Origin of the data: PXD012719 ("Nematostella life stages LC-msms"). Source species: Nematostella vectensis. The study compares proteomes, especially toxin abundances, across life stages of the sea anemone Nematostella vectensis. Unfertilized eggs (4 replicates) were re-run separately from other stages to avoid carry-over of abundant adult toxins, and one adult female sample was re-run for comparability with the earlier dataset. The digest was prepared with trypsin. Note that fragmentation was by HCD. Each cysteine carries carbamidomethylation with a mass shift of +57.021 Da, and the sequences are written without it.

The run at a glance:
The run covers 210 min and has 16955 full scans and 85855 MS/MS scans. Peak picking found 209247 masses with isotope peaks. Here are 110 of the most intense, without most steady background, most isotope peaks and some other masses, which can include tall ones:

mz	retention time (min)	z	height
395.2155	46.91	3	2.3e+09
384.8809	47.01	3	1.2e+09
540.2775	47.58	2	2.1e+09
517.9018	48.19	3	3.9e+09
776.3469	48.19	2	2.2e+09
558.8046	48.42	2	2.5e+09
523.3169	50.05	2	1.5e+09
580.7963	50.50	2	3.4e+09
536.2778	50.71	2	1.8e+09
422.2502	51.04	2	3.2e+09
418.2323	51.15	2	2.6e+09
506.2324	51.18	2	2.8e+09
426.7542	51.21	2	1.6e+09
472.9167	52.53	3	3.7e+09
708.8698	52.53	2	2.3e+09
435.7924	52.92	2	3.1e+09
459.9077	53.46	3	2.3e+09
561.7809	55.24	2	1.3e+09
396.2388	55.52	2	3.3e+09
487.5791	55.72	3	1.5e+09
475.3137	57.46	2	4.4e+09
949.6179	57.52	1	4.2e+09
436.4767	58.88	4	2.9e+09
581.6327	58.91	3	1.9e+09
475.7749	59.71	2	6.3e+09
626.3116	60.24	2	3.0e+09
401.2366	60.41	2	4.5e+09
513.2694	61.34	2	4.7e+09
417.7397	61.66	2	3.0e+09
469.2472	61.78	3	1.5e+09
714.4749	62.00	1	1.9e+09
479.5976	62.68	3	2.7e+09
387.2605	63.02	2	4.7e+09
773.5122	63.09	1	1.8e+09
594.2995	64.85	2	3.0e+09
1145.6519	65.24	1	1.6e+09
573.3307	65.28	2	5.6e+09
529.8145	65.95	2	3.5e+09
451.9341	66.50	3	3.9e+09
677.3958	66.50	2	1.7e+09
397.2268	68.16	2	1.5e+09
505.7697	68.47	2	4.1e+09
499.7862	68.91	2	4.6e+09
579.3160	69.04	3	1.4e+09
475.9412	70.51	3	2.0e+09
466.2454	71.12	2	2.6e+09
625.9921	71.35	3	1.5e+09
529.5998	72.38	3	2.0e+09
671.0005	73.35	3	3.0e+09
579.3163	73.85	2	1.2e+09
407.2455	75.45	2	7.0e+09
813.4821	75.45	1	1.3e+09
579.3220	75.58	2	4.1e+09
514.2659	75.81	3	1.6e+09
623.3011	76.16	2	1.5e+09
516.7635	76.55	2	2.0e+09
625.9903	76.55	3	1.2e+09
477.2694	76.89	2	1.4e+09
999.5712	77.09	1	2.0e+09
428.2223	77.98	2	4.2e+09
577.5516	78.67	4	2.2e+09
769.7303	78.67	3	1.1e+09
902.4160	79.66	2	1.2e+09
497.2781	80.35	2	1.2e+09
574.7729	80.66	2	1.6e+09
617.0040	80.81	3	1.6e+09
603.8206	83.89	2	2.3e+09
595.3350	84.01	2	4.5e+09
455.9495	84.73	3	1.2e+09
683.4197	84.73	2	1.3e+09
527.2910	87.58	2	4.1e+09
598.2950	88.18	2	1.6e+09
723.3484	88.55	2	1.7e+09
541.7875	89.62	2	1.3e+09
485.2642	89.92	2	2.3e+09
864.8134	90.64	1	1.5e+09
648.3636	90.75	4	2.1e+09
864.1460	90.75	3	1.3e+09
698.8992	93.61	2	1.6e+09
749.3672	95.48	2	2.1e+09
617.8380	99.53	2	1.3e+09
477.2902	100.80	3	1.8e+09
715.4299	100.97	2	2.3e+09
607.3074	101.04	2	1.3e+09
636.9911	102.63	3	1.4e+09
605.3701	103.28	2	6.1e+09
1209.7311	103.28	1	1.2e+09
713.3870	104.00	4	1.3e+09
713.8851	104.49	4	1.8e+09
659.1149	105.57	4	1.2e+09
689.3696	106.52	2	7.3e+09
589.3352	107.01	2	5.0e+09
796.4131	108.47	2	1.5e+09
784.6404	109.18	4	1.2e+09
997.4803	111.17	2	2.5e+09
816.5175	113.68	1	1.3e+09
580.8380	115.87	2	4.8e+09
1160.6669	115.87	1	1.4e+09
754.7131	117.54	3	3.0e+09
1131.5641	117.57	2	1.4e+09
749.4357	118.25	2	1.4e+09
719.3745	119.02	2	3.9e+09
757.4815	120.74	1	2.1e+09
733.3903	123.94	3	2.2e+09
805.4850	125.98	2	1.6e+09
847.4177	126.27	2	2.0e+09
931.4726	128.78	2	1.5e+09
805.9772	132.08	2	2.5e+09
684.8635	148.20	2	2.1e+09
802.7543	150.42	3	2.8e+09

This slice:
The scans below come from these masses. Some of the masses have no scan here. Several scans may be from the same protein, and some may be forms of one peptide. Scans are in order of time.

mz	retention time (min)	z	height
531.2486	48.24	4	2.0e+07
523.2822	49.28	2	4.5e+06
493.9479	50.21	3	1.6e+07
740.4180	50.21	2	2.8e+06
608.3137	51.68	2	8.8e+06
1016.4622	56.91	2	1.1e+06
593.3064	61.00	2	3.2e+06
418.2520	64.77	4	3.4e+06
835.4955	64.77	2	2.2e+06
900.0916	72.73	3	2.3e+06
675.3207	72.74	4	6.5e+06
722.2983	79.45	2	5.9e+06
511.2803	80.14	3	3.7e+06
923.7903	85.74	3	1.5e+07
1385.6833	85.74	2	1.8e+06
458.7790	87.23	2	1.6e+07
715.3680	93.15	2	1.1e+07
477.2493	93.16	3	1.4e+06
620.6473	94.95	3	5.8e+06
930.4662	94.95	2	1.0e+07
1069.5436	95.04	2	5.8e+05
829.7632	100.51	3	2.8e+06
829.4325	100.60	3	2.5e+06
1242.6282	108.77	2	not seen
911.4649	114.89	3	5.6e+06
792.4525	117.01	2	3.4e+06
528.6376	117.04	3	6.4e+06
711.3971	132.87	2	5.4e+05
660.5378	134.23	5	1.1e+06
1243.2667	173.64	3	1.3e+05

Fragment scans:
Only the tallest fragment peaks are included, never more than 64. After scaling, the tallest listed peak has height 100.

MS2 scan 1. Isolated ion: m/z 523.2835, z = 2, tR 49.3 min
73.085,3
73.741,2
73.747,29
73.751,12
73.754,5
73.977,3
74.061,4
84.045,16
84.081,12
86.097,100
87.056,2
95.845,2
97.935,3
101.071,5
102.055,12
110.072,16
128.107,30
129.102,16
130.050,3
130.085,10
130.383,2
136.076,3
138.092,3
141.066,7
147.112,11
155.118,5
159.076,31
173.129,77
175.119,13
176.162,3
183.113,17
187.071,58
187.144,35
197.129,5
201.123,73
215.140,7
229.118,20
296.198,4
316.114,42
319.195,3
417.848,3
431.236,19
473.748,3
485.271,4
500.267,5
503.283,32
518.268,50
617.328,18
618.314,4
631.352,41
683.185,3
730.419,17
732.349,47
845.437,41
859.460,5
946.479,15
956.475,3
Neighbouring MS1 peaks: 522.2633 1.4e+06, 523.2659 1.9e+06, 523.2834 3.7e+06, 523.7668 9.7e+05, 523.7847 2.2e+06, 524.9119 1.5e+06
Assignments: 86.097 is immonium L/I, 173.129 is a2, 201.123 is b2, 732.349 is y7, 845.437 is y8, 187.144 is internal-TI-28, 503.283 is y5, 229.118 is internal-ID, 617.328 is y6, 183.113 is b2-18, 129.102 is y1-18, 946.479 is y9, 84.081 is immonium K-17, 147.112 is y1, 130.085 is y1-17, 215.140 is internal-TI, 197.129 is internal-TI-18, 74.061 is immonium T, 296.198 is b3-18, 485.271 is y5-18, 319.195 is y3, 473.748 is y9^2, 87.056 is immonium N
Proposed sequence: VTIDNPSTAK (good)
Protein: Neuroglian (NEMVEDRAFT_v1g240518, A7RT95)

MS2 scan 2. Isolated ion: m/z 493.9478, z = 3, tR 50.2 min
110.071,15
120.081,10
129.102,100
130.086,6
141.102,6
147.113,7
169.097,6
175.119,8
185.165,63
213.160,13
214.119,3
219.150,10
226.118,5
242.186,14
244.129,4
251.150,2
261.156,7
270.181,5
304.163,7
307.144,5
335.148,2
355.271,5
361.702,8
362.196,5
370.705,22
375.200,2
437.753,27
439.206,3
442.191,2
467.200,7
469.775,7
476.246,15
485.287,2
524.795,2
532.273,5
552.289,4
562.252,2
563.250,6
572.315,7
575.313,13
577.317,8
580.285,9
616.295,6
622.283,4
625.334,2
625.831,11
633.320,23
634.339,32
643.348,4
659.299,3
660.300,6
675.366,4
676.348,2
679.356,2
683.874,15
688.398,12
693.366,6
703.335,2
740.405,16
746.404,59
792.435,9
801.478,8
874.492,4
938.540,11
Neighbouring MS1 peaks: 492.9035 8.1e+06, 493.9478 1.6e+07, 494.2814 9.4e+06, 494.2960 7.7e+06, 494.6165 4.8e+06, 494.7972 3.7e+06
Assignments: 129.102 is y1-18, 185.165 is a2, 634.339 is y11^2, 110.071 is immonium H, 683.874 is y12^2, 476.246 is y4, 213.160 is b2, 575.313 is y5, 688.398 is y6, 625.831 is y11-17^2, 938.540 is y8, 792.435 is b7, 801.478 is y7, 577.317 is y10^2, 467.200 is internal-NSQH, 147.113 is y1, 261.156 is y2, 469.775 is y8^2, 130.086 is y1-17, 675.366 is y12-17^2, 244.129 is y2-17, 625.334 is y11-18^2, 679.356 is b6, 375.200 is y3, 524.795 is y9-18^2
Proposed sequence: IVNSQHLIVTNNK (firm)
Protein: Neuroglian (NEMVEDRAFT_v1g240518, A7RT95)

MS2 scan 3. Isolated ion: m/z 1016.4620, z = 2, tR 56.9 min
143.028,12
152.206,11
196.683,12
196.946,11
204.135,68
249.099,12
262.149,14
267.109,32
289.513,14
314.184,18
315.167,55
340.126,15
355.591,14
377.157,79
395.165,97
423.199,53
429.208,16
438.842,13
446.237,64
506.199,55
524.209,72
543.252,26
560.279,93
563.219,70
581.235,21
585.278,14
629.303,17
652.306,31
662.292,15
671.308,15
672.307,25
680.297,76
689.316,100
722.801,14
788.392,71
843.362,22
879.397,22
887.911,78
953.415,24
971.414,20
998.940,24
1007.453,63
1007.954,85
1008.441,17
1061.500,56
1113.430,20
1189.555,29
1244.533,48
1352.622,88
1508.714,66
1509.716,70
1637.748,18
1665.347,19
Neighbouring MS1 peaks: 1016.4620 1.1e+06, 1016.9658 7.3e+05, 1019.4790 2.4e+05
Assignments: 689.316 is y6, 395.165 is b3, 560.279 is y5, 1352.622 is y11, 1007.954 is parent-17^2, 377.157 is b3-18, 887.911 is y15^2, 680.297 is b6, 524.209 is b4, 788.392 is y7, 1509.716 is y13 M+1, 563.219 is b5-18, 204.135 is y2, 1508.714 is y13, 446.237 is y4, 1007.453 is parent-18^2, 1061.500 is y9, 506.199 is b4-18, 315.167 is y3-17, 423.199 is internal-HEGV, 1244.533 is b10, 267.109 is internal-HE, 652.306 is a6, 1189.555 is y10, 543.252 is y5-17, 672.307 is b11^2, 953.415 is b8-18, 843.362 is b7, 879.397 is y15-17^2, 581.235 is b5, 1113.430 is b9-18, 971.414 is b8, 1637.748 is y14, 314.184 is y3-18, 429.208 is y4-17, 662.292 is b6-18, 671.308 is y6-18, 249.099 is internal-HE-18
Proposed sequence: EQHEGVYQCIVENNQGK (firm)
Protein: Neuroglian (NEMVEDRAFT_v1g240518, A7RT95)

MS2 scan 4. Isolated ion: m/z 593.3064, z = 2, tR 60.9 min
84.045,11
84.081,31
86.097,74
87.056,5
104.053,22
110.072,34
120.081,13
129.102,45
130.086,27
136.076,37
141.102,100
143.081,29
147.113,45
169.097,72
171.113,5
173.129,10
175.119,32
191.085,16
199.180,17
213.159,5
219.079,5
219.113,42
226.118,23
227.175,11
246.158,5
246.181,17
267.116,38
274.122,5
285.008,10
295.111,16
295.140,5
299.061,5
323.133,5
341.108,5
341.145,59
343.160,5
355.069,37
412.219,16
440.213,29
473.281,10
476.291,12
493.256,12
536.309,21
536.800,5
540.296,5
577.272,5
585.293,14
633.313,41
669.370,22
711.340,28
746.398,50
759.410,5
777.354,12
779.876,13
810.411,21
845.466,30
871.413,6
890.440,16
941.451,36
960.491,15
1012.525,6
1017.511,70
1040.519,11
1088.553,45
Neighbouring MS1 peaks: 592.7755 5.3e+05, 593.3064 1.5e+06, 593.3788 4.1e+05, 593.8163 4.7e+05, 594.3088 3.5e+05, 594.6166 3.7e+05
Assignments: 141.102 is a2, 86.097 is immonium L/I, 169.097 is b2, 1017.511 is y9, 341.145 is b4, 746.398 is y6, 1088.553 is y10, 633.313 is y5, 175.119 is y1, 845.466 is y7, 440.213 is b5, 226.118 is b3, 412.219 is a5, 960.491 is y8, 84.045 is immonium Q-17, 473.281 is y4, 274.122 is internal-IC, 246.158 is y2, 171.113 is internal-VA, 343.160 is internal-AGDV, 323.133 is b4-18, 213.159 is internal-VI
Proposed sequence: PAGDVICQVAR (firm)
Protein: UspA domain-containing protein (NEMVEDRAFT_v1g130660, A7ST34)

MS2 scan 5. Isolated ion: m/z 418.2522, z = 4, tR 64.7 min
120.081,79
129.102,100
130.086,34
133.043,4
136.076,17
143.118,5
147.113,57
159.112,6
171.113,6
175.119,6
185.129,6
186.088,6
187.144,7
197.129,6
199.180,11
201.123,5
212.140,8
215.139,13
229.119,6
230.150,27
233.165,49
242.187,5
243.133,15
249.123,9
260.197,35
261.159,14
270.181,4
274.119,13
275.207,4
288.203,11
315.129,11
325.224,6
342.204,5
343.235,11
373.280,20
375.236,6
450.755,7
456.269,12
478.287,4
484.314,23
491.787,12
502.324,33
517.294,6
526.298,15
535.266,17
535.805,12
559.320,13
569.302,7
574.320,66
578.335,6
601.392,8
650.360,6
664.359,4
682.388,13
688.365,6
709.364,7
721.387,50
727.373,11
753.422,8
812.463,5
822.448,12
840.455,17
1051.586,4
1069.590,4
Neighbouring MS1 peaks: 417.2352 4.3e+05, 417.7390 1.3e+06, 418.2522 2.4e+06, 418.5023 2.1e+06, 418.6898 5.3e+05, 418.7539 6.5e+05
Assignments: 129.102 is y1-18, 147.113 is y1, 260.197 is y2, 130.086 is y1-17, 502.324 is y4, 230.150 is b2, 484.314 is y4-18, 373.280 is y3, 526.298 is b10-18^2, 491.787 is b9^2, 456.269 is b8^2, 343.235 is b3, 212.140 is b2-18, 601.392 is y5, 187.144 is y3^2, 325.224 is b3-18, 342.204 is internal-VEL, 242.187 is y2-18, 1051.586 is b10-18
Proposed sequence: TKITVRPDASVELIK (firm)
Protein: Neuroglian (NEMVEDRAFT_v1g240518, A7RT95)

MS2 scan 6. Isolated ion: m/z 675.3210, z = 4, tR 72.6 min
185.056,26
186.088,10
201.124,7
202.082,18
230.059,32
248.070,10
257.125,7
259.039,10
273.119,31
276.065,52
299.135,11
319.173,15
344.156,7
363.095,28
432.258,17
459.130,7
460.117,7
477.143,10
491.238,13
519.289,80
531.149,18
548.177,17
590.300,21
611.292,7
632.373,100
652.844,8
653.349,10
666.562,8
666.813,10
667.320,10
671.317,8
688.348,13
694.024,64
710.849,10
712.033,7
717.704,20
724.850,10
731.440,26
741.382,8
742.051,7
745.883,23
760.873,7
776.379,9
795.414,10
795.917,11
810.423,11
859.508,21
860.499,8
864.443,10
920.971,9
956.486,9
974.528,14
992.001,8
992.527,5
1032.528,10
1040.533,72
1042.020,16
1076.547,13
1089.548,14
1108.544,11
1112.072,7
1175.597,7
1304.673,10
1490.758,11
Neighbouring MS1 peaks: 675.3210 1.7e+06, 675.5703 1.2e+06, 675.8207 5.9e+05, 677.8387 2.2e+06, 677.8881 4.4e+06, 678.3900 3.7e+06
Assignments: 632.373 is y6, 519.289 is y5, 1040.533 is y19^2, 694.024 is y19^3, 276.065 is b2, 273.119 is internal-SNA, 363.095 is b3, 731.440 is y7, 745.883 is y13^2, 859.508 is y8, 717.704 is y20^3, 202.082 is internal-SN, 531.149 is b5-17, 432.258 is y4, 548.177 is b5, 319.173 is y3, 974.528 is y9, 1089.548 is y10, 491.238 is internal-PAANH, 795.917 is y14^2 M+1, 1490.758 is y13, 653.349 is y12^2 M+1, 248.070 is a2, 477.143 is b4, 795.414 is y14^2, 186.088 is internal-NA, 1304.673 is y12, 956.486 is y17^2, 920.971 is y16^2, 992.001 is y18^2, 652.844 is y12^2, 741.382 is y21^3, 344.156 is internal-SNAA, 460.117 is b4-17, 459.130 is b4-18, 201.124 is internal-LS, 257.125 is internal-NAA
Proposed sequence: CDSNAAPAANHVWSKDDQVLSISGR (firm)
Protein: Neuroglian (NEMVEDRAFT_v1g240518, A7RT95)

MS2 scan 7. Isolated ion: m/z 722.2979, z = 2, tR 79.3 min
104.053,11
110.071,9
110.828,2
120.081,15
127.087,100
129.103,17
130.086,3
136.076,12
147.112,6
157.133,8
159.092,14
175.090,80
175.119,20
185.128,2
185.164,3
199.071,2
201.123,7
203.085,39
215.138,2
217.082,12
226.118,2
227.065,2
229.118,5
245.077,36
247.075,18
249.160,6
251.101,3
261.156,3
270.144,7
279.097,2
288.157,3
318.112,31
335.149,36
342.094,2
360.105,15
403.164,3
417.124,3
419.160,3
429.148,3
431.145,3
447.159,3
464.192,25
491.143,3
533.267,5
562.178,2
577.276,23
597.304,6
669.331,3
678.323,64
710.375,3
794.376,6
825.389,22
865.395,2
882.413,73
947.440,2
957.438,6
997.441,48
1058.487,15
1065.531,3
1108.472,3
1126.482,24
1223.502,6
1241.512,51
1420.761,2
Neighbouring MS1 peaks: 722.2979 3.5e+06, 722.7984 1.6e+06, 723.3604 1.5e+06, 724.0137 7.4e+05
Assignments: 175.090 is a2, 882.413 is y7, 678.323 is y5, 1241.512 is y10, 997.441 is y8, 203.085 is b2, 335.149 is y2, 245.077 is internal-DE, 318.112 is b3, 464.192 is y3, 1126.482 is y9, 577.276 is y4, 825.389 is y6, 175.119 is y1, 247.075 is internal-MD, 120.081 is immonium F, 360.105 is internal-DED, 217.082 is internal-DE-28, 104.053 is immonium M, 1223.502 is y10-18, 417.124 is internal-DEDG, 429.148 is b4-18, 491.143 is internal-MDED, 1108.472 is y9-18, 403.164 is internal-LEC, 215.138 is internal-TL, 865.395 is y7-17, 562.178 is b5, 227.065 is internal-DE-18, 342.094 is internal-DED-18
Proposed sequence: AMDEDGFTLECR (firm)
Protein: Neuroglian (NEMVEDRAFT_v1g240518, A7RT95)

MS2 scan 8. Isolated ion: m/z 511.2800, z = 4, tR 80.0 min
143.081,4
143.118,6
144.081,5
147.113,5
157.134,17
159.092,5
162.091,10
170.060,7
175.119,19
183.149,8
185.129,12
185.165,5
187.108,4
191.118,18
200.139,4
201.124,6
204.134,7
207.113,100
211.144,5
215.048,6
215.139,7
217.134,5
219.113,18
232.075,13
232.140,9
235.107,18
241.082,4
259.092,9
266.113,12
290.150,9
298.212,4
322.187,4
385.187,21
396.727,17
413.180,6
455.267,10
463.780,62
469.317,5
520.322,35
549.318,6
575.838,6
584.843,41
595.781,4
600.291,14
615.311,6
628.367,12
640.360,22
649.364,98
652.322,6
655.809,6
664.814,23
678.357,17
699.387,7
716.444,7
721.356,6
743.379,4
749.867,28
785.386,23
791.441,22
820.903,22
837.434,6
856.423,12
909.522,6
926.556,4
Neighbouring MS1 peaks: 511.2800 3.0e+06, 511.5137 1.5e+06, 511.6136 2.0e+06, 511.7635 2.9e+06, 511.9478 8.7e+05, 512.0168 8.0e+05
Assignments: 628.367 is y6, 204.134 is y2, 147.113 is y1, 159.092 is immonium W, 743.379 is b6, 187.108 is y2-17
Proposed sequence: WVRVDSVTN(deam)DKLPIVDGK (speculative); or WVRVDSVTNDKLPIVDGK with an M+1 precursor (speculative)
A deamidated peptide is hard to tell from a heavier isotope of the unmodified one.
Protein: Neuroglian (NEMVEDRAFT_v1g240518, A7RT95), if the peptide is right

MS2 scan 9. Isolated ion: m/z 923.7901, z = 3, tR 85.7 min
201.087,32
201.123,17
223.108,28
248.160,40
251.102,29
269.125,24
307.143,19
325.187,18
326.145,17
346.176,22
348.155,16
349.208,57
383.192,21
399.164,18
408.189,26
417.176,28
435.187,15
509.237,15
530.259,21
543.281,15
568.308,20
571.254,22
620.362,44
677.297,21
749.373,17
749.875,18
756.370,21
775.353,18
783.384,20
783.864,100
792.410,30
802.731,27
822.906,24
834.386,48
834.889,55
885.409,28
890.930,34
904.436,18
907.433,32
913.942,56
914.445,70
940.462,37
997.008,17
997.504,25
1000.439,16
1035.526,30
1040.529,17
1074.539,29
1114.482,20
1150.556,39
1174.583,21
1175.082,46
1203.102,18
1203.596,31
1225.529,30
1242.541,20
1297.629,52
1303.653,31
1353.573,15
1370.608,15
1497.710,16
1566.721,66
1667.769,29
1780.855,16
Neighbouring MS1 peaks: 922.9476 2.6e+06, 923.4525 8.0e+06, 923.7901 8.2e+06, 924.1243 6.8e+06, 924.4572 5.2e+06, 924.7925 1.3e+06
Assignments: 783.864 is y13^2, 1566.721 is y13, 834.889 is y14^2 M+1, 834.386 is y14^2, 1175.082 is y21^2 M+1, 940.462 is y16^2, 890.930 is y15^2, 1203.596 is y22^2 M+1, 1667.769 is y14, 251.102 is b2, 223.108 is a2, 885.409 is y7, 408.189 is y3, 997.504 is y17^2 M+1, 269.125 is internal-PGN, 571.254 is y4, 346.176 is b3-18, 677.297 is y11-17^2, 1174.583 is y21^2, 756.370 is y6, 568.308 is internal-PGNSLV, 1242.541 is y10, 1114.482 is y9, 307.143 is y2, 775.353 is y13-17^2, 325.187 is internal-PVQ, 1203.102 is y22^2, 997.008 is y17^2, 201.123 is internal-SL, 326.145 is internal-GPGN, 1040.529 is y18^2, 1780.855 is y15, 1000.439 is y8, 1353.573 is y11-17, 1370.608 is y11
Proposed sequence: YSLGPGNSLVITPVQQNDEGKYTCK with an M+1 precursor (good)
Protein: Neuroglian (NEMVEDRAFT_v1g240518, A7RT95)

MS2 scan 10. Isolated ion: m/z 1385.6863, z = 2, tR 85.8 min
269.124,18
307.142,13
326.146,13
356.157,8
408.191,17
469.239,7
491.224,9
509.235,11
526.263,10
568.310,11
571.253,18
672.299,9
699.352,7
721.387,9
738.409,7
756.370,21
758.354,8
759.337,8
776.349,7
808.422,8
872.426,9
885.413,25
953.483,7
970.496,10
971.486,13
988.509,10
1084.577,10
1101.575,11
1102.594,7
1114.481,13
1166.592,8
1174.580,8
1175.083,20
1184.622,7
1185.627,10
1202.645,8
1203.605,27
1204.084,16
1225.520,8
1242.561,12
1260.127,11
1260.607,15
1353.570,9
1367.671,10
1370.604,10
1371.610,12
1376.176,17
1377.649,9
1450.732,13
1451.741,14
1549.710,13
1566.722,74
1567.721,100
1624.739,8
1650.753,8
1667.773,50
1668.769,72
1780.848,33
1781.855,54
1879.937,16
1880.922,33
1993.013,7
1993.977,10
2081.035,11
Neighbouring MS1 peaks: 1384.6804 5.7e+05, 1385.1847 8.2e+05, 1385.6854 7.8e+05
Assignments: 1567.721 is y13 M+1, 1566.722 is y13, 1668.769 is y14 M+1, 1781.855 is y15 M+1, 1667.773 is y14, 1780.848 is y15, 885.413 is y7, 756.370 is y6, 1175.083 is y21^2 M+1, 571.253 is y4, 269.124 is internal-PGN, 1376.176 is parent-17^2, 408.191 is y3, 1879.937 is y16, 326.146 is internal-GPGN, 1114.481 is y9, 1549.710 is y13-17, 971.486 is b10-17, 307.142 is y2, 1242.561 is y10, 1371.610 is y11 M+1, 568.310 is internal-PGNSLV, 1101.575 is b11, 988.509 is b10, 970.496 is b10-18, 1185.627 is b12-17, 1370.604 is y11, 1084.577 is b11-17, 1353.570 is y11-17, 872.426 is b9-17, 672.299 is b7-17, 758.354 is b8-18, 1202.645 is b12, 1225.520 is y10-17, 759.337 is b8-17, 356.157 is internal-PGNS, 1650.753 is y14-17, 1174.580 is y21^2, 776.349 is b8, 1184.622 is b12-18, 699.352 is y5, 469.239 is internal-PGNSL, 1993.013 is y17
Proposed sequence: YSLGPGNSLVITPVQQNDEGKYTCK with an M+2 precursor (firm)
Protein: Neuroglian (NEMVEDRAFT_v1g240518, A7RT95)

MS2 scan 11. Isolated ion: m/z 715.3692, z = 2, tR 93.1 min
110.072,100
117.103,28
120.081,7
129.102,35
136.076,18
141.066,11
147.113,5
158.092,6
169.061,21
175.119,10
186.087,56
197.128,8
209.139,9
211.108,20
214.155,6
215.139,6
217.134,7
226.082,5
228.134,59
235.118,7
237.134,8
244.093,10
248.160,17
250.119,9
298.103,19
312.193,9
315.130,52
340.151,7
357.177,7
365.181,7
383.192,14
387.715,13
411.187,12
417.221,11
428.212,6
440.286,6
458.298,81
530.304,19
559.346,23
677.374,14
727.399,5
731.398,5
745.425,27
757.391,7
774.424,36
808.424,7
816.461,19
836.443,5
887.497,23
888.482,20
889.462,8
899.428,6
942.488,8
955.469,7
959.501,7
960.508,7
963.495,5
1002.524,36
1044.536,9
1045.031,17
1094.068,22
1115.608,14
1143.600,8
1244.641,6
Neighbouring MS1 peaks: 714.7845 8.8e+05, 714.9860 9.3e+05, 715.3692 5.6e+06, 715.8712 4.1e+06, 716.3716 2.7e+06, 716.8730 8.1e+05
Assignments: 458.298 is y4, 186.087 is b2, 315.130 is b3, 1002.524 is y9, 129.102 is y1-18, 745.425 is y6, 887.497 is y8, 559.346 is y5, 169.061 is b2-17, 816.461 is y7, 298.103 is b3-17, 248.160 is y2, 1115.608 is y10, 411.187 is b4-17, 312.193 is internal-TPL, 357.177 is internal-NEL, 158.092 is a2, 440.286 is y4-18, 428.212 is b4, 1244.641 is y11, 147.113 is y1
Proposed sequence: ANELDAAWTPLTK (firm)
Protein: Neuroglian (NEMVEDRAFT_v1g240518, A7RT95)

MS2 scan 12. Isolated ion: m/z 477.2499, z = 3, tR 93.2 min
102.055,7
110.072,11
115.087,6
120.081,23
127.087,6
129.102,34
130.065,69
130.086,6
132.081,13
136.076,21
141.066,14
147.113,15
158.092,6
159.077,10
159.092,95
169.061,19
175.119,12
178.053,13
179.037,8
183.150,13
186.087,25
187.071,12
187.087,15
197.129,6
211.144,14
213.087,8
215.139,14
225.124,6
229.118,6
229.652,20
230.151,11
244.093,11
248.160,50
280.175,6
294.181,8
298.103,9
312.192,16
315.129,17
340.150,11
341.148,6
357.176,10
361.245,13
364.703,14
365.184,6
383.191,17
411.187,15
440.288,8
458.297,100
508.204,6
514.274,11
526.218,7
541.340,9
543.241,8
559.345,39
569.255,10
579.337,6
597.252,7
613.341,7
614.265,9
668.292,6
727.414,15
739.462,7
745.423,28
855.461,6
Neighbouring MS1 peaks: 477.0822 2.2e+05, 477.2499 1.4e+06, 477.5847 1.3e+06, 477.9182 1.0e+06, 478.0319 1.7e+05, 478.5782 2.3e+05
The same neutral mass as scan 11, in a different charge state and at about the same time. Recurring here: that scan's b2, b3, y1, y2, y4, y5 and y6.
Assignments: 458.297 is y4, 159.092 is immonium W, 248.160 is y2, 559.345 is y5, 129.102 is y1-18, 745.423 is y6, 186.087 is b2, 229.652 is y4^2, 169.061 is b2-17, 315.129 is b3, 312.192 is internal-TPL, 727.414 is y6-18, 411.187 is b4-17, 147.113 is y1, 211.144 is internal-PL, 215.139 is internal-LT, 364.703 is y6-17^2, 183.150 is internal-PL-28, 361.245 is y3, 187.071 is internal-DA, 244.093 is internal-NE, 230.151 is y2-18, 159.077 is internal-DA-28, 357.176 is internal-NEL, 298.103 is b3-17, 440.288 is y4-18, 543.241 is b5, 294.181 is internal-TPL-18, 597.252 is b6-17, 526.218 is b5-17, 102.055 is immonium E, 130.086 is y1-17, 280.175 is y5^2, 197.129 is internal-LT-18, 229.118 is internal-LD, 158.092 is a2, 668.292 is b7-17
Proposed sequence: ANELDAAWTPLTK (firm)
Protein: Neuroglian (NEMVEDRAFT_v1g240518, A7RT95)

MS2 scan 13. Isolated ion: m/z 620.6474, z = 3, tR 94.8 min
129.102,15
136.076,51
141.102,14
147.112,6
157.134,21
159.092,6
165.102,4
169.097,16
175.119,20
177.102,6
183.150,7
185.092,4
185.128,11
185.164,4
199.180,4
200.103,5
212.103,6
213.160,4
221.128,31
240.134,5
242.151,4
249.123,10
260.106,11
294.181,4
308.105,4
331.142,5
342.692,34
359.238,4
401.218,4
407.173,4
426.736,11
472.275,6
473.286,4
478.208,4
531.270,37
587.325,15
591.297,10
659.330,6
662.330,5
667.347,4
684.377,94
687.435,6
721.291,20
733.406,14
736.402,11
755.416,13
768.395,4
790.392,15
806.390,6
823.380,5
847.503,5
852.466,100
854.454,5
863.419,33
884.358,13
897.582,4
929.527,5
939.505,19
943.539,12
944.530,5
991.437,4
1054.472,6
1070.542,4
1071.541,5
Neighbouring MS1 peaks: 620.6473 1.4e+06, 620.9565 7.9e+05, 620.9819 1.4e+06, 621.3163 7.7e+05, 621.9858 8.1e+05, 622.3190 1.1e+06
Assignments: 852.466 is y8, 684.377 is y6, 342.692 is y6^2, 157.134 is a2, 175.119 is y1, 939.505 is y9, 169.097 is internal-PA, 587.325 is y5, 790.392 is b7, 141.102 is internal-PA-28, 755.416 is y7, 260.106 is internal-CV, 185.128 is b2, 426.736 is y8^2, 591.297 is b5, 212.103 is internal-PN, 662.330 is b6, 200.103 is internal-AQ, 1071.541 is y10 M+1, 331.142 is internal-CVA, 1070.542 is y10, 185.092 is internal-SP, 478.208 is internal-FCVA, 308.105 is internal-FC, 667.347 is y6-17, 407.173 is internal-FCV, 473.286 is y4, 991.437 is b9-17, 359.238 is y3
Proposed sequence: ALFCVAQMSPAPNNAIR (firm)
Protein: Neuroglian (NEMVEDRAFT_v1g240518, A7RT95)

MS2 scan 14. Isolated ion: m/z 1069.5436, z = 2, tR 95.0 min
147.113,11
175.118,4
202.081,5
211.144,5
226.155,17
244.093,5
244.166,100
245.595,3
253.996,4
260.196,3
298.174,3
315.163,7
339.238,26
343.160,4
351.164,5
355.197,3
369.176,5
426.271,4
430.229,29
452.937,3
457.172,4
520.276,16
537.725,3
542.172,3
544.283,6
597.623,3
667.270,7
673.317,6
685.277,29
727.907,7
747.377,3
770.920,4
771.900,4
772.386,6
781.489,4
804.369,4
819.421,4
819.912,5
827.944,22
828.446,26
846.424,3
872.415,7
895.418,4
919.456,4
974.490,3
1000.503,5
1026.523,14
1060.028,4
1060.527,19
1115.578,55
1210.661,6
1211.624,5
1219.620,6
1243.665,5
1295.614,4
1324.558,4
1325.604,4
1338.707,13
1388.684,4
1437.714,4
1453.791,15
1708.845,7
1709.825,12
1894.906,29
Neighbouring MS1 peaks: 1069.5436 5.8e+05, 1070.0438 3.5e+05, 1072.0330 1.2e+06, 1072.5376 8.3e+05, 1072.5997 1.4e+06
Assignments: 244.166 is y2, 1115.578 is y10, 430.229 is y4, 685.277 is b7, 1894.906 is b18, 828.446 is y15^2 M+1, 339.238 is internal-PLK, 827.944 is y15^2, 1060.527 is parent-18^2, 226.155 is y2-18, 1453.791 is y13, 147.113 is y1, 667.270 is b7-18, 1708.845 is b16, 1219.620 is b12, 673.317 is y6, 772.386 is y7, 244.093 is internal-QD, 369.176 is b4, 211.144 is internal-PL, 351.164 is b4-18, 1000.503 is y9-18, 1243.665 is y11, 202.081 is internal-NS, 895.418 is b9, 770.920 is y14^2, 343.160 is internal-VQD, 919.456 is y8, 426.271 is internal-SPLK, 819.421 is y15-17^2, 355.197 is y3-18, 846.424 is b16-17^2, 298.174 is internal-SPL
Proposed sequence: (pyro)-QVGTDNSPLKPVFVQDGEPK (firm)
Protein: Neuroglian (NEMVEDRAFT_v1g240518, A7RT95)

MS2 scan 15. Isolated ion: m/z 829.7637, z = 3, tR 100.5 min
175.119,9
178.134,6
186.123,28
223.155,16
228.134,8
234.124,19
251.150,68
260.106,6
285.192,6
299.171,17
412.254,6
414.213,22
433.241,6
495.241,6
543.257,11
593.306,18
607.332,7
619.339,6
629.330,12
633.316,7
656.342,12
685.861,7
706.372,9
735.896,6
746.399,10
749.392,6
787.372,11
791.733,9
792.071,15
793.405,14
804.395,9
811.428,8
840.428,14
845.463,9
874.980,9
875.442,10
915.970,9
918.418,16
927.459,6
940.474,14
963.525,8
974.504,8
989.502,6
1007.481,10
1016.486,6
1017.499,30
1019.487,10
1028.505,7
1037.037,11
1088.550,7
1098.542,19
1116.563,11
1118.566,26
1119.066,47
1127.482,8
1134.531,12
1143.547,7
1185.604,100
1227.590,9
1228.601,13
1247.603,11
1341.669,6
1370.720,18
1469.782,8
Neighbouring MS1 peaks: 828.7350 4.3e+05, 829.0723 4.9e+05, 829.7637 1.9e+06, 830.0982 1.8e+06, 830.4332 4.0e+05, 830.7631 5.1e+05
Assignments: 1185.604 is y11, 251.150 is b2, 1119.066 is y20^2 M+1, 1017.499 is b8, 186.123 is internal-GK, 1118.566 is y20^2, 414.213 is b3, 1098.542 is b9-18, 593.306 is y11^2, 1370.720 is y13, 299.171 is internal-QVA, 223.155 is a2, 918.418 is b7, 792.071 is y21^3 M+1, 656.342 is b5, 1037.037 is y19^2, 1116.563 is b9, 787.372 is b6, 543.257 is b4, 746.399 is y6, 915.970 is y17^2, 845.463 is y7, 175.119 is y1, 791.733 is y21^3, 1469.782 is b13, 963.525 is y18-18^2, 228.134 is internal-QV, 1088.550 is y10, 685.861 is y13^2, 633.316 is y5, 285.192 is internal-VGK
Proposed sequence: LHYEIMMVVGKPAGDVICQVAR with an M+1 precursor (firm)
Protein: UspA domain-containing protein (NEMVEDRAFT_v1g130660, A7ST34)

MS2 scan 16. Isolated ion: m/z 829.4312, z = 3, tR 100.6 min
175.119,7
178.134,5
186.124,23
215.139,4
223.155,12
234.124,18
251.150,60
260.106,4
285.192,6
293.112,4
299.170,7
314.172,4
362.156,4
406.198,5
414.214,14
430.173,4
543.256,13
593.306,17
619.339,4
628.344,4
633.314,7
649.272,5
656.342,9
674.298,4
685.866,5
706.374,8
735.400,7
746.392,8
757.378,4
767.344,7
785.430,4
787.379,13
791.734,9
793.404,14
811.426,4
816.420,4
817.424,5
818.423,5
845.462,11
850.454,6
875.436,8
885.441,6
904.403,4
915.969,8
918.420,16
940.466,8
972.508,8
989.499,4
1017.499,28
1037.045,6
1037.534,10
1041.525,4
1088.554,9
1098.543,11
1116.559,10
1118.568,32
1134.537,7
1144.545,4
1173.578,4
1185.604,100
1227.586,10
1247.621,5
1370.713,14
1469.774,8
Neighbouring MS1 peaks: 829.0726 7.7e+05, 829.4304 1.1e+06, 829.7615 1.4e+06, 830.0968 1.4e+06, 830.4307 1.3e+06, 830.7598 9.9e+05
Compared with scan 4, this peptide measures about 1300.67 Da heavier. Recurring here: that scan's y1, y5, y6, y7 and y10. Shifted by that mass: scan 4's b2 to 1469.774 (b13 here).
Assignments: 1185.604 is y11, 251.150 is b2, 1118.568 is y20^2, 1017.499 is b8, 186.124 is internal-GK, 593.306 is y11^2, 918.420 is b7, 1370.713 is y13, 414.214 is b3, 787.379 is b6, 543.256 is b4, 223.155 is a2, 1098.543 is b9-18, 845.462 is y7, 1116.559 is b9, 656.342 is b5, 1088.554 is y10, 791.734 is y21^3, 1469.774 is b13, 972.508 is y18^2, 746.392 is y6, 915.969 is y17^2, 299.170 is internal-QVA, 175.119 is y1, 633.314 is y5, 1037.045 is y19^2, 285.192 is internal-VGK, 850.454 is y16^2, 685.866 is y13^2, 406.198 is internal-YEI, 1173.578 is b10, 989.499 is a8, 293.112 is internal-YE, 430.173 is internal-HYE, 362.156 is internal-MMV, 628.344 is a5
Proposed sequence: LHYEIMMVVGKPAGDVICQVAR (firm)
Protein: UspA domain-containing protein (NEMVEDRAFT_v1g130660, A7ST34)

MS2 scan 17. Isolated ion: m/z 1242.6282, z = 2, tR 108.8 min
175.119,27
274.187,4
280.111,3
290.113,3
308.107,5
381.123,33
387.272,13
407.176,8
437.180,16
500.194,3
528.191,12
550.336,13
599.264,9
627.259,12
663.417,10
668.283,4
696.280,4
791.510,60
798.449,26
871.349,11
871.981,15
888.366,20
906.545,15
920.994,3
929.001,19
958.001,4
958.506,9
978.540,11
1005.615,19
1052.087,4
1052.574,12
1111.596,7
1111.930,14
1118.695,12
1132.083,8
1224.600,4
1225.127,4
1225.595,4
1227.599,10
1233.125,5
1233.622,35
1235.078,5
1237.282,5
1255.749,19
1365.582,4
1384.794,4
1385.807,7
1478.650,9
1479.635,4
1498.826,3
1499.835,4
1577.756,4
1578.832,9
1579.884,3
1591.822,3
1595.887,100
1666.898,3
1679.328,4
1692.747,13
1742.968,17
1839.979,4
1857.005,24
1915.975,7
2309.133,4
Assignments: 1595.887 is y13, 791.510 is y6, 1233.622 is parent-17^2, 381.123 is b3, 175.119 is y1, 798.449 is y13^2, 1857.005 is y15, 888.366 is b7, 1255.749 is y10, 929.001 is y15^2, 1005.615 is y8, 1742.968 is y14, 871.981 is y14^2, 906.545 is y7, 387.272 is y3, 1692.747 is b14, 550.336 is y4, 528.191 is b4, 627.259 is b5, 1118.695 is y9, 871.349 is b7-17, 978.540 is y16^2, 663.417 is y5, 1478.650 is b12, 599.264 is a5, 1132.083 is y18^2, 407.176 is internal-CFV, 1385.807 is y11 M+1, 308.107 is internal-CF, 1233.125 is parent-18^2, 1365.582 is b11, 2309.133 is b19, 274.187 is y2, 1384.794 is y11, 1839.979 is y15-17, 1499.835 is y12 M+1, 280.111 is internal-CF-28, 1498.826 is y12, 500.194 is a4
Proposed sequence: GYCFVNFPNEHIVDKLYLVR with an M+1 precursor (firm)
Protein: RRM domain-containing protein (NEMVEDRAFT_v1g54798, A7SIE8)

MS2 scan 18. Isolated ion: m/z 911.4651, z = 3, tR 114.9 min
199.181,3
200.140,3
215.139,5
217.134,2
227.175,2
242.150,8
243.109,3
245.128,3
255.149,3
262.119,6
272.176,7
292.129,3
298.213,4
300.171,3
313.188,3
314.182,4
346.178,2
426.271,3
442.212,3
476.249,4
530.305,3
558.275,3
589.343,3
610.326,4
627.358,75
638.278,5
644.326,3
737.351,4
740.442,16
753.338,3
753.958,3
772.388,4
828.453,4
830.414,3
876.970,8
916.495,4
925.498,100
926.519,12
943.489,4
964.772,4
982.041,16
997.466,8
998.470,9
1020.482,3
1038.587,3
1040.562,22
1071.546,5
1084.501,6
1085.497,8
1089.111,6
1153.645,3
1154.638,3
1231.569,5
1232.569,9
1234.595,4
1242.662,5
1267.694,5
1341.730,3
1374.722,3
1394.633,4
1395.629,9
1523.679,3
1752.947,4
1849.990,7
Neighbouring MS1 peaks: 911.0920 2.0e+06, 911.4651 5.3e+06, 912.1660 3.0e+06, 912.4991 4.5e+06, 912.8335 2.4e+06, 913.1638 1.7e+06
Assignments: 627.358 is y5, 1040.562 is y8, 740.442 is y6, 926.519 is y7, 272.176 is a2, 1267.694 is y10, 1071.546 is b9, 610.326 is y5-17, 314.182 is y5^2, 943.489 is b8, 1153.645 is y9, 300.171 is b2, 530.305 is y4
Proposed sequence: WLKDGTELQYTENINWIPNQLR with an M+1 precursor (good)
Protein: Neuroglian (NEMVEDRAFT_v1g240518, A7RT95)

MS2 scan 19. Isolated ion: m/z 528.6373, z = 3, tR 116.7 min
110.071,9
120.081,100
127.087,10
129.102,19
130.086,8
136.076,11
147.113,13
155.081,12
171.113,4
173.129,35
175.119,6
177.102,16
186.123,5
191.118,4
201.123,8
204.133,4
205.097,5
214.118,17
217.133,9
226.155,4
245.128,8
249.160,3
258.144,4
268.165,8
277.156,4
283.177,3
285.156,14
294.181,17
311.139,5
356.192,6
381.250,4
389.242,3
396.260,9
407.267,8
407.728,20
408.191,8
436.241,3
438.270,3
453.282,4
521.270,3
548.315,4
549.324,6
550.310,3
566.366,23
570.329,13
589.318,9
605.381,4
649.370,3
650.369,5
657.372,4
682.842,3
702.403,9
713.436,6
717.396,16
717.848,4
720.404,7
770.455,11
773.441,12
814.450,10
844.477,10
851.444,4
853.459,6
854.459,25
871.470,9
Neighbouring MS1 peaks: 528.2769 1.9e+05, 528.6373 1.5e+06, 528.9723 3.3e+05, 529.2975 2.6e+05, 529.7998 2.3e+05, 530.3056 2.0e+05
Assignments: 120.081 is immonium F, 566.366 is b6, 407.728 is y6^2, 129.102 is y1-18, 294.181 is y2, 717.396 is y5, 177.102 is internal-GF-28, 570.329 is y4, 147.113 is y1, 155.081 is internal-PG, 770.455 is b8, 136.076 is immonium Y, 127.087 is internal-PG-28, 814.450 is y6, 589.318 is b11^2, 217.133 is internal-PF-28, 871.470 is y7, 396.260 is b4, 130.086 is y1-17, 268.165 is internal-PGI, 408.191 is internal-PFY, 407.267 is y3, 245.128 is internal-PF, 713.436 is b7, 205.097 is internal-GF, 311.139 is internal-FY, 171.113 is internal-GI, 204.133 is y3^2, 277.156 is y2-17, 381.250 is internal-PGII, 226.155 is b2, 438.270 is internal-PGIIG, 436.241 is y7^2, 283.177 is b3
Proposed sequence: KPGIIGFGPFYIFK (firm)
Protein: Neuroglian (NEMVEDRAFT_v1g240518, A7RT95)

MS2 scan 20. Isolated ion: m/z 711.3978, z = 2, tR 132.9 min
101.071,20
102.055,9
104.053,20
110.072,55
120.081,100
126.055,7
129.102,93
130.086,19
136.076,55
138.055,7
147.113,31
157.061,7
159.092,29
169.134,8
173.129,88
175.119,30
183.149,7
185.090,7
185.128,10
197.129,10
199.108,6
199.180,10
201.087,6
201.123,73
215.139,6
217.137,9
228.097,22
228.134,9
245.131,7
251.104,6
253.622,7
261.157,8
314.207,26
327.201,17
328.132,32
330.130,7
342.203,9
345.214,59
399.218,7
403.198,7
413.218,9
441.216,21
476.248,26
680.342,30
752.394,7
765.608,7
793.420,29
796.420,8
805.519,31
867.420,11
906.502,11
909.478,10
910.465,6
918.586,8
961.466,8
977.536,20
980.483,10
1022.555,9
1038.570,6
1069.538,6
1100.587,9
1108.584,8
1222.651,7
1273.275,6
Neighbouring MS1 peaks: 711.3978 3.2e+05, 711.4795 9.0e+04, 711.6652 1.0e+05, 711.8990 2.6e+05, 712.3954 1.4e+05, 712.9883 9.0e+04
Assignments: 120.081 is immonium F, 129.102 is y1-18, 173.129 is a2, 201.123 is b2, 345.214 is y3, 147.113 is y1, 680.342 is y6, 793.420 is y7, 314.207 is b3, 476.248 is y4, 977.536 is y9, 104.053 is immonium M, 130.086 is y1-17, 327.201 is y3-18, 906.502 is y8, 185.128 is internal-AI, 217.137 is internal-LM-28, 1108.584 is y10, 245.131 is internal-LM, 199.108 is internal-PT
Proposed sequence: TVLMAIIGFMPTK (firm)
Protein: UBC core domain-containing protein (NEMVEDRAFT_v1g112619, A7SBT3)

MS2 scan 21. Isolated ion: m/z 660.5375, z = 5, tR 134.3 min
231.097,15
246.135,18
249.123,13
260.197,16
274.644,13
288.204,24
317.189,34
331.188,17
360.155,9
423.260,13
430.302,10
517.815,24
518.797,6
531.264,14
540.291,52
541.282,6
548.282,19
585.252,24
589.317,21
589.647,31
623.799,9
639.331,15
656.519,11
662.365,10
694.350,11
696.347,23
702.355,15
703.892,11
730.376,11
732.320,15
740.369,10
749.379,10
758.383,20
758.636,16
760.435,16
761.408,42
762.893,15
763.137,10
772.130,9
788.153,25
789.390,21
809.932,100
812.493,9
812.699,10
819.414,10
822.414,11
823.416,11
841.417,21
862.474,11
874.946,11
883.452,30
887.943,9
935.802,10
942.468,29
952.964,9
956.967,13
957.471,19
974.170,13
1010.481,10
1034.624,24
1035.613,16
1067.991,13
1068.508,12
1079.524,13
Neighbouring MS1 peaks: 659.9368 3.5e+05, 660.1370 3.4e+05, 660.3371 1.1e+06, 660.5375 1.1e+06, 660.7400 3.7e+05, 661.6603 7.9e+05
Assignments: 761.408 is y12^2, 317.189 is y7^3, 883.452 is y14^2, 548.282 is b5, 957.471 is y15^2 M+1, 260.197 is y2, 249.123 is b2, 956.967 is y15^2, 423.260 is y3, 656.519 is parent-17^5, 935.802 is y23^3, 887.943 is b15^2, 812.493 is y6, 360.155 is b3-18, 518.797 is y8^2
Proposed sequence: FTELGTNKLEHLFEDVEQESHYIIYLK with an M+3 precursor (good)
Protein: Neuroglian (NEMVEDRAFT_v1g240518, A7RT95)

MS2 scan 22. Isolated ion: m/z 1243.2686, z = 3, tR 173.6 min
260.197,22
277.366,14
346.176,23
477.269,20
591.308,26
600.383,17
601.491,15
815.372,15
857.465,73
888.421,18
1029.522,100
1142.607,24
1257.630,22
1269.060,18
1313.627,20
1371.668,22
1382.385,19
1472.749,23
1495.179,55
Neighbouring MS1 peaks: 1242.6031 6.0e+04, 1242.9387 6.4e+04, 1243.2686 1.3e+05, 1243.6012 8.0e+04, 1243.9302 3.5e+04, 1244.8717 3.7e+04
Assignments: 1029.522 is y10, 857.465 is y8, 591.308 is b5, 1142.607 is y11, 346.176 is b3-18, 1472.749 is y14, 260.197 is y2, 1257.630 is y12, 1371.668 is y13, 1313.627 is b11, 477.269 is b4
Proposed sequence: YSILNPGYYELWEFMIYATNDIGDGPQSDIIK with an M+2 precursor (good)
Protein: Neuroglian (NEMVEDRAFT_v1g240518, A7RT95)

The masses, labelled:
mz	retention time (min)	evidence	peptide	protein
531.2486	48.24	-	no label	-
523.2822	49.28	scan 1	VTIDNPSTAK	Neuroglian (A7RT95)
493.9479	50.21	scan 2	IVNSQHLIVTNNK	Neuroglian (A7RT95)
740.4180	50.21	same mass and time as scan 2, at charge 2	IVNSQHLIVTNNK	Neuroglian (A7RT95)
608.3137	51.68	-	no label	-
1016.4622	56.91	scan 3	EQHEGVYQCIVENNQGK	Neuroglian (A7RT95)
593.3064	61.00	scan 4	PAGDVICQVAR	UspA domain-containing protein (A7ST34)
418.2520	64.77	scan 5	TKITVRPDASVELIK	Neuroglian (A7RT95)
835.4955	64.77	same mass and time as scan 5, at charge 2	TKITVRPDASVELIK	Neuroglian (A7RT95)
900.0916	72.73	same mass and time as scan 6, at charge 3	CDSNAAPAANHVWSKDDQVLSISGR	Neuroglian (A7RT95)
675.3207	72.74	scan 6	CDSNAAPAANHVWSKDDQVLSISGR	Neuroglian (A7RT95)
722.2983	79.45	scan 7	AMDEDGFTLECR	Neuroglian (A7RT95)
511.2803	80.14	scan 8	WVRVDSVTN(deam)DKLPIVDGK (only a guess)	Neuroglian (A7RT95), if the peptide is right
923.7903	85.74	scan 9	YSLGPGNSLVITPVQQNDEGKYTCK with an M+1 precursor	Neuroglian (A7RT95)
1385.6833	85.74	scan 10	YSLGPGNSLVITPVQQNDEGKYTCK with an M+2 precursor	Neuroglian (A7RT95)
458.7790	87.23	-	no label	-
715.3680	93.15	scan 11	ANELDAAWTPLTK	Neuroglian (A7RT95)
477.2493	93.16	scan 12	ANELDAAWTPLTK	Neuroglian (A7RT95)
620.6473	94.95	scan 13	ALFCVAQMSPAPNNAIR	Neuroglian (A7RT95)
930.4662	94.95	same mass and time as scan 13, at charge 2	ALFCVAQMSPAPNNAIR	Neuroglian (A7RT95)
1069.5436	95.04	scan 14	(pyro)-QVGTDNSPLKPVFVQDGEPK	Neuroglian (A7RT95)
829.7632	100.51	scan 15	LHYEIMMVVGKPAGDVICQVAR with an M+1 precursor	UspA domain-containing protein (A7ST34)
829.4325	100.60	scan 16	LHYEIMMVVGKPAGDVICQVAR	UspA domain-containing protein (A7ST34)
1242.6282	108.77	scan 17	GYCFVNFPNEHIVDKLYLVR with an M+1 precursor	RRM domain-containing protein (A7SIE8)
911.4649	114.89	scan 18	WLKDGTELQYTENINWIPNQLR with an M+1 precursor	Neuroglian (A7RT95)
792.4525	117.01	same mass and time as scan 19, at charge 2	KPGIIGFGPFYIFK	Neuroglian (A7RT95)
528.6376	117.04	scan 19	KPGIIGFGPFYIFK	Neuroglian (A7RT95)
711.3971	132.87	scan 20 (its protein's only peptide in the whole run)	TVLMAIIGFMPTK	UBC core domain-containing protein (A7SBT3) (rests on one peptide)
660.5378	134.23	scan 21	FTELGTNKLEHLFEDVEQESHYIIYLK with an M+3 precursor	Neuroglian (A7RT95)
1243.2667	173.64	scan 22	YSILNPGYYELWEFMIYATNDIGDGPQSDIIK with an M+2 precursor	Neuroglian (A7RT95)

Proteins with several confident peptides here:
- Scans 1, 2, 3, 5, 6, 7, 9, 10, 11, 12, 13, 14, 18, 19, 21 and 22: 14 peptides of Neuroglian (NEMVEDRAFT_v1g240518, A7RT95). These scans cover residues 96-107, 296-315, 327-343, 383-399, 454-466, 504-517, 525-574, 594-608, 632-653, 809-821, 846-887 and 1067-1093 of its 1349 residues. Scan 8 may belong here too.
- Scans 4, 15 and 16: 2 peptides of UspA domain-containing protein (NEMVEDRAFT_v1g130660, A7ST34). These scans cover residues 88-109 of its 159 residues.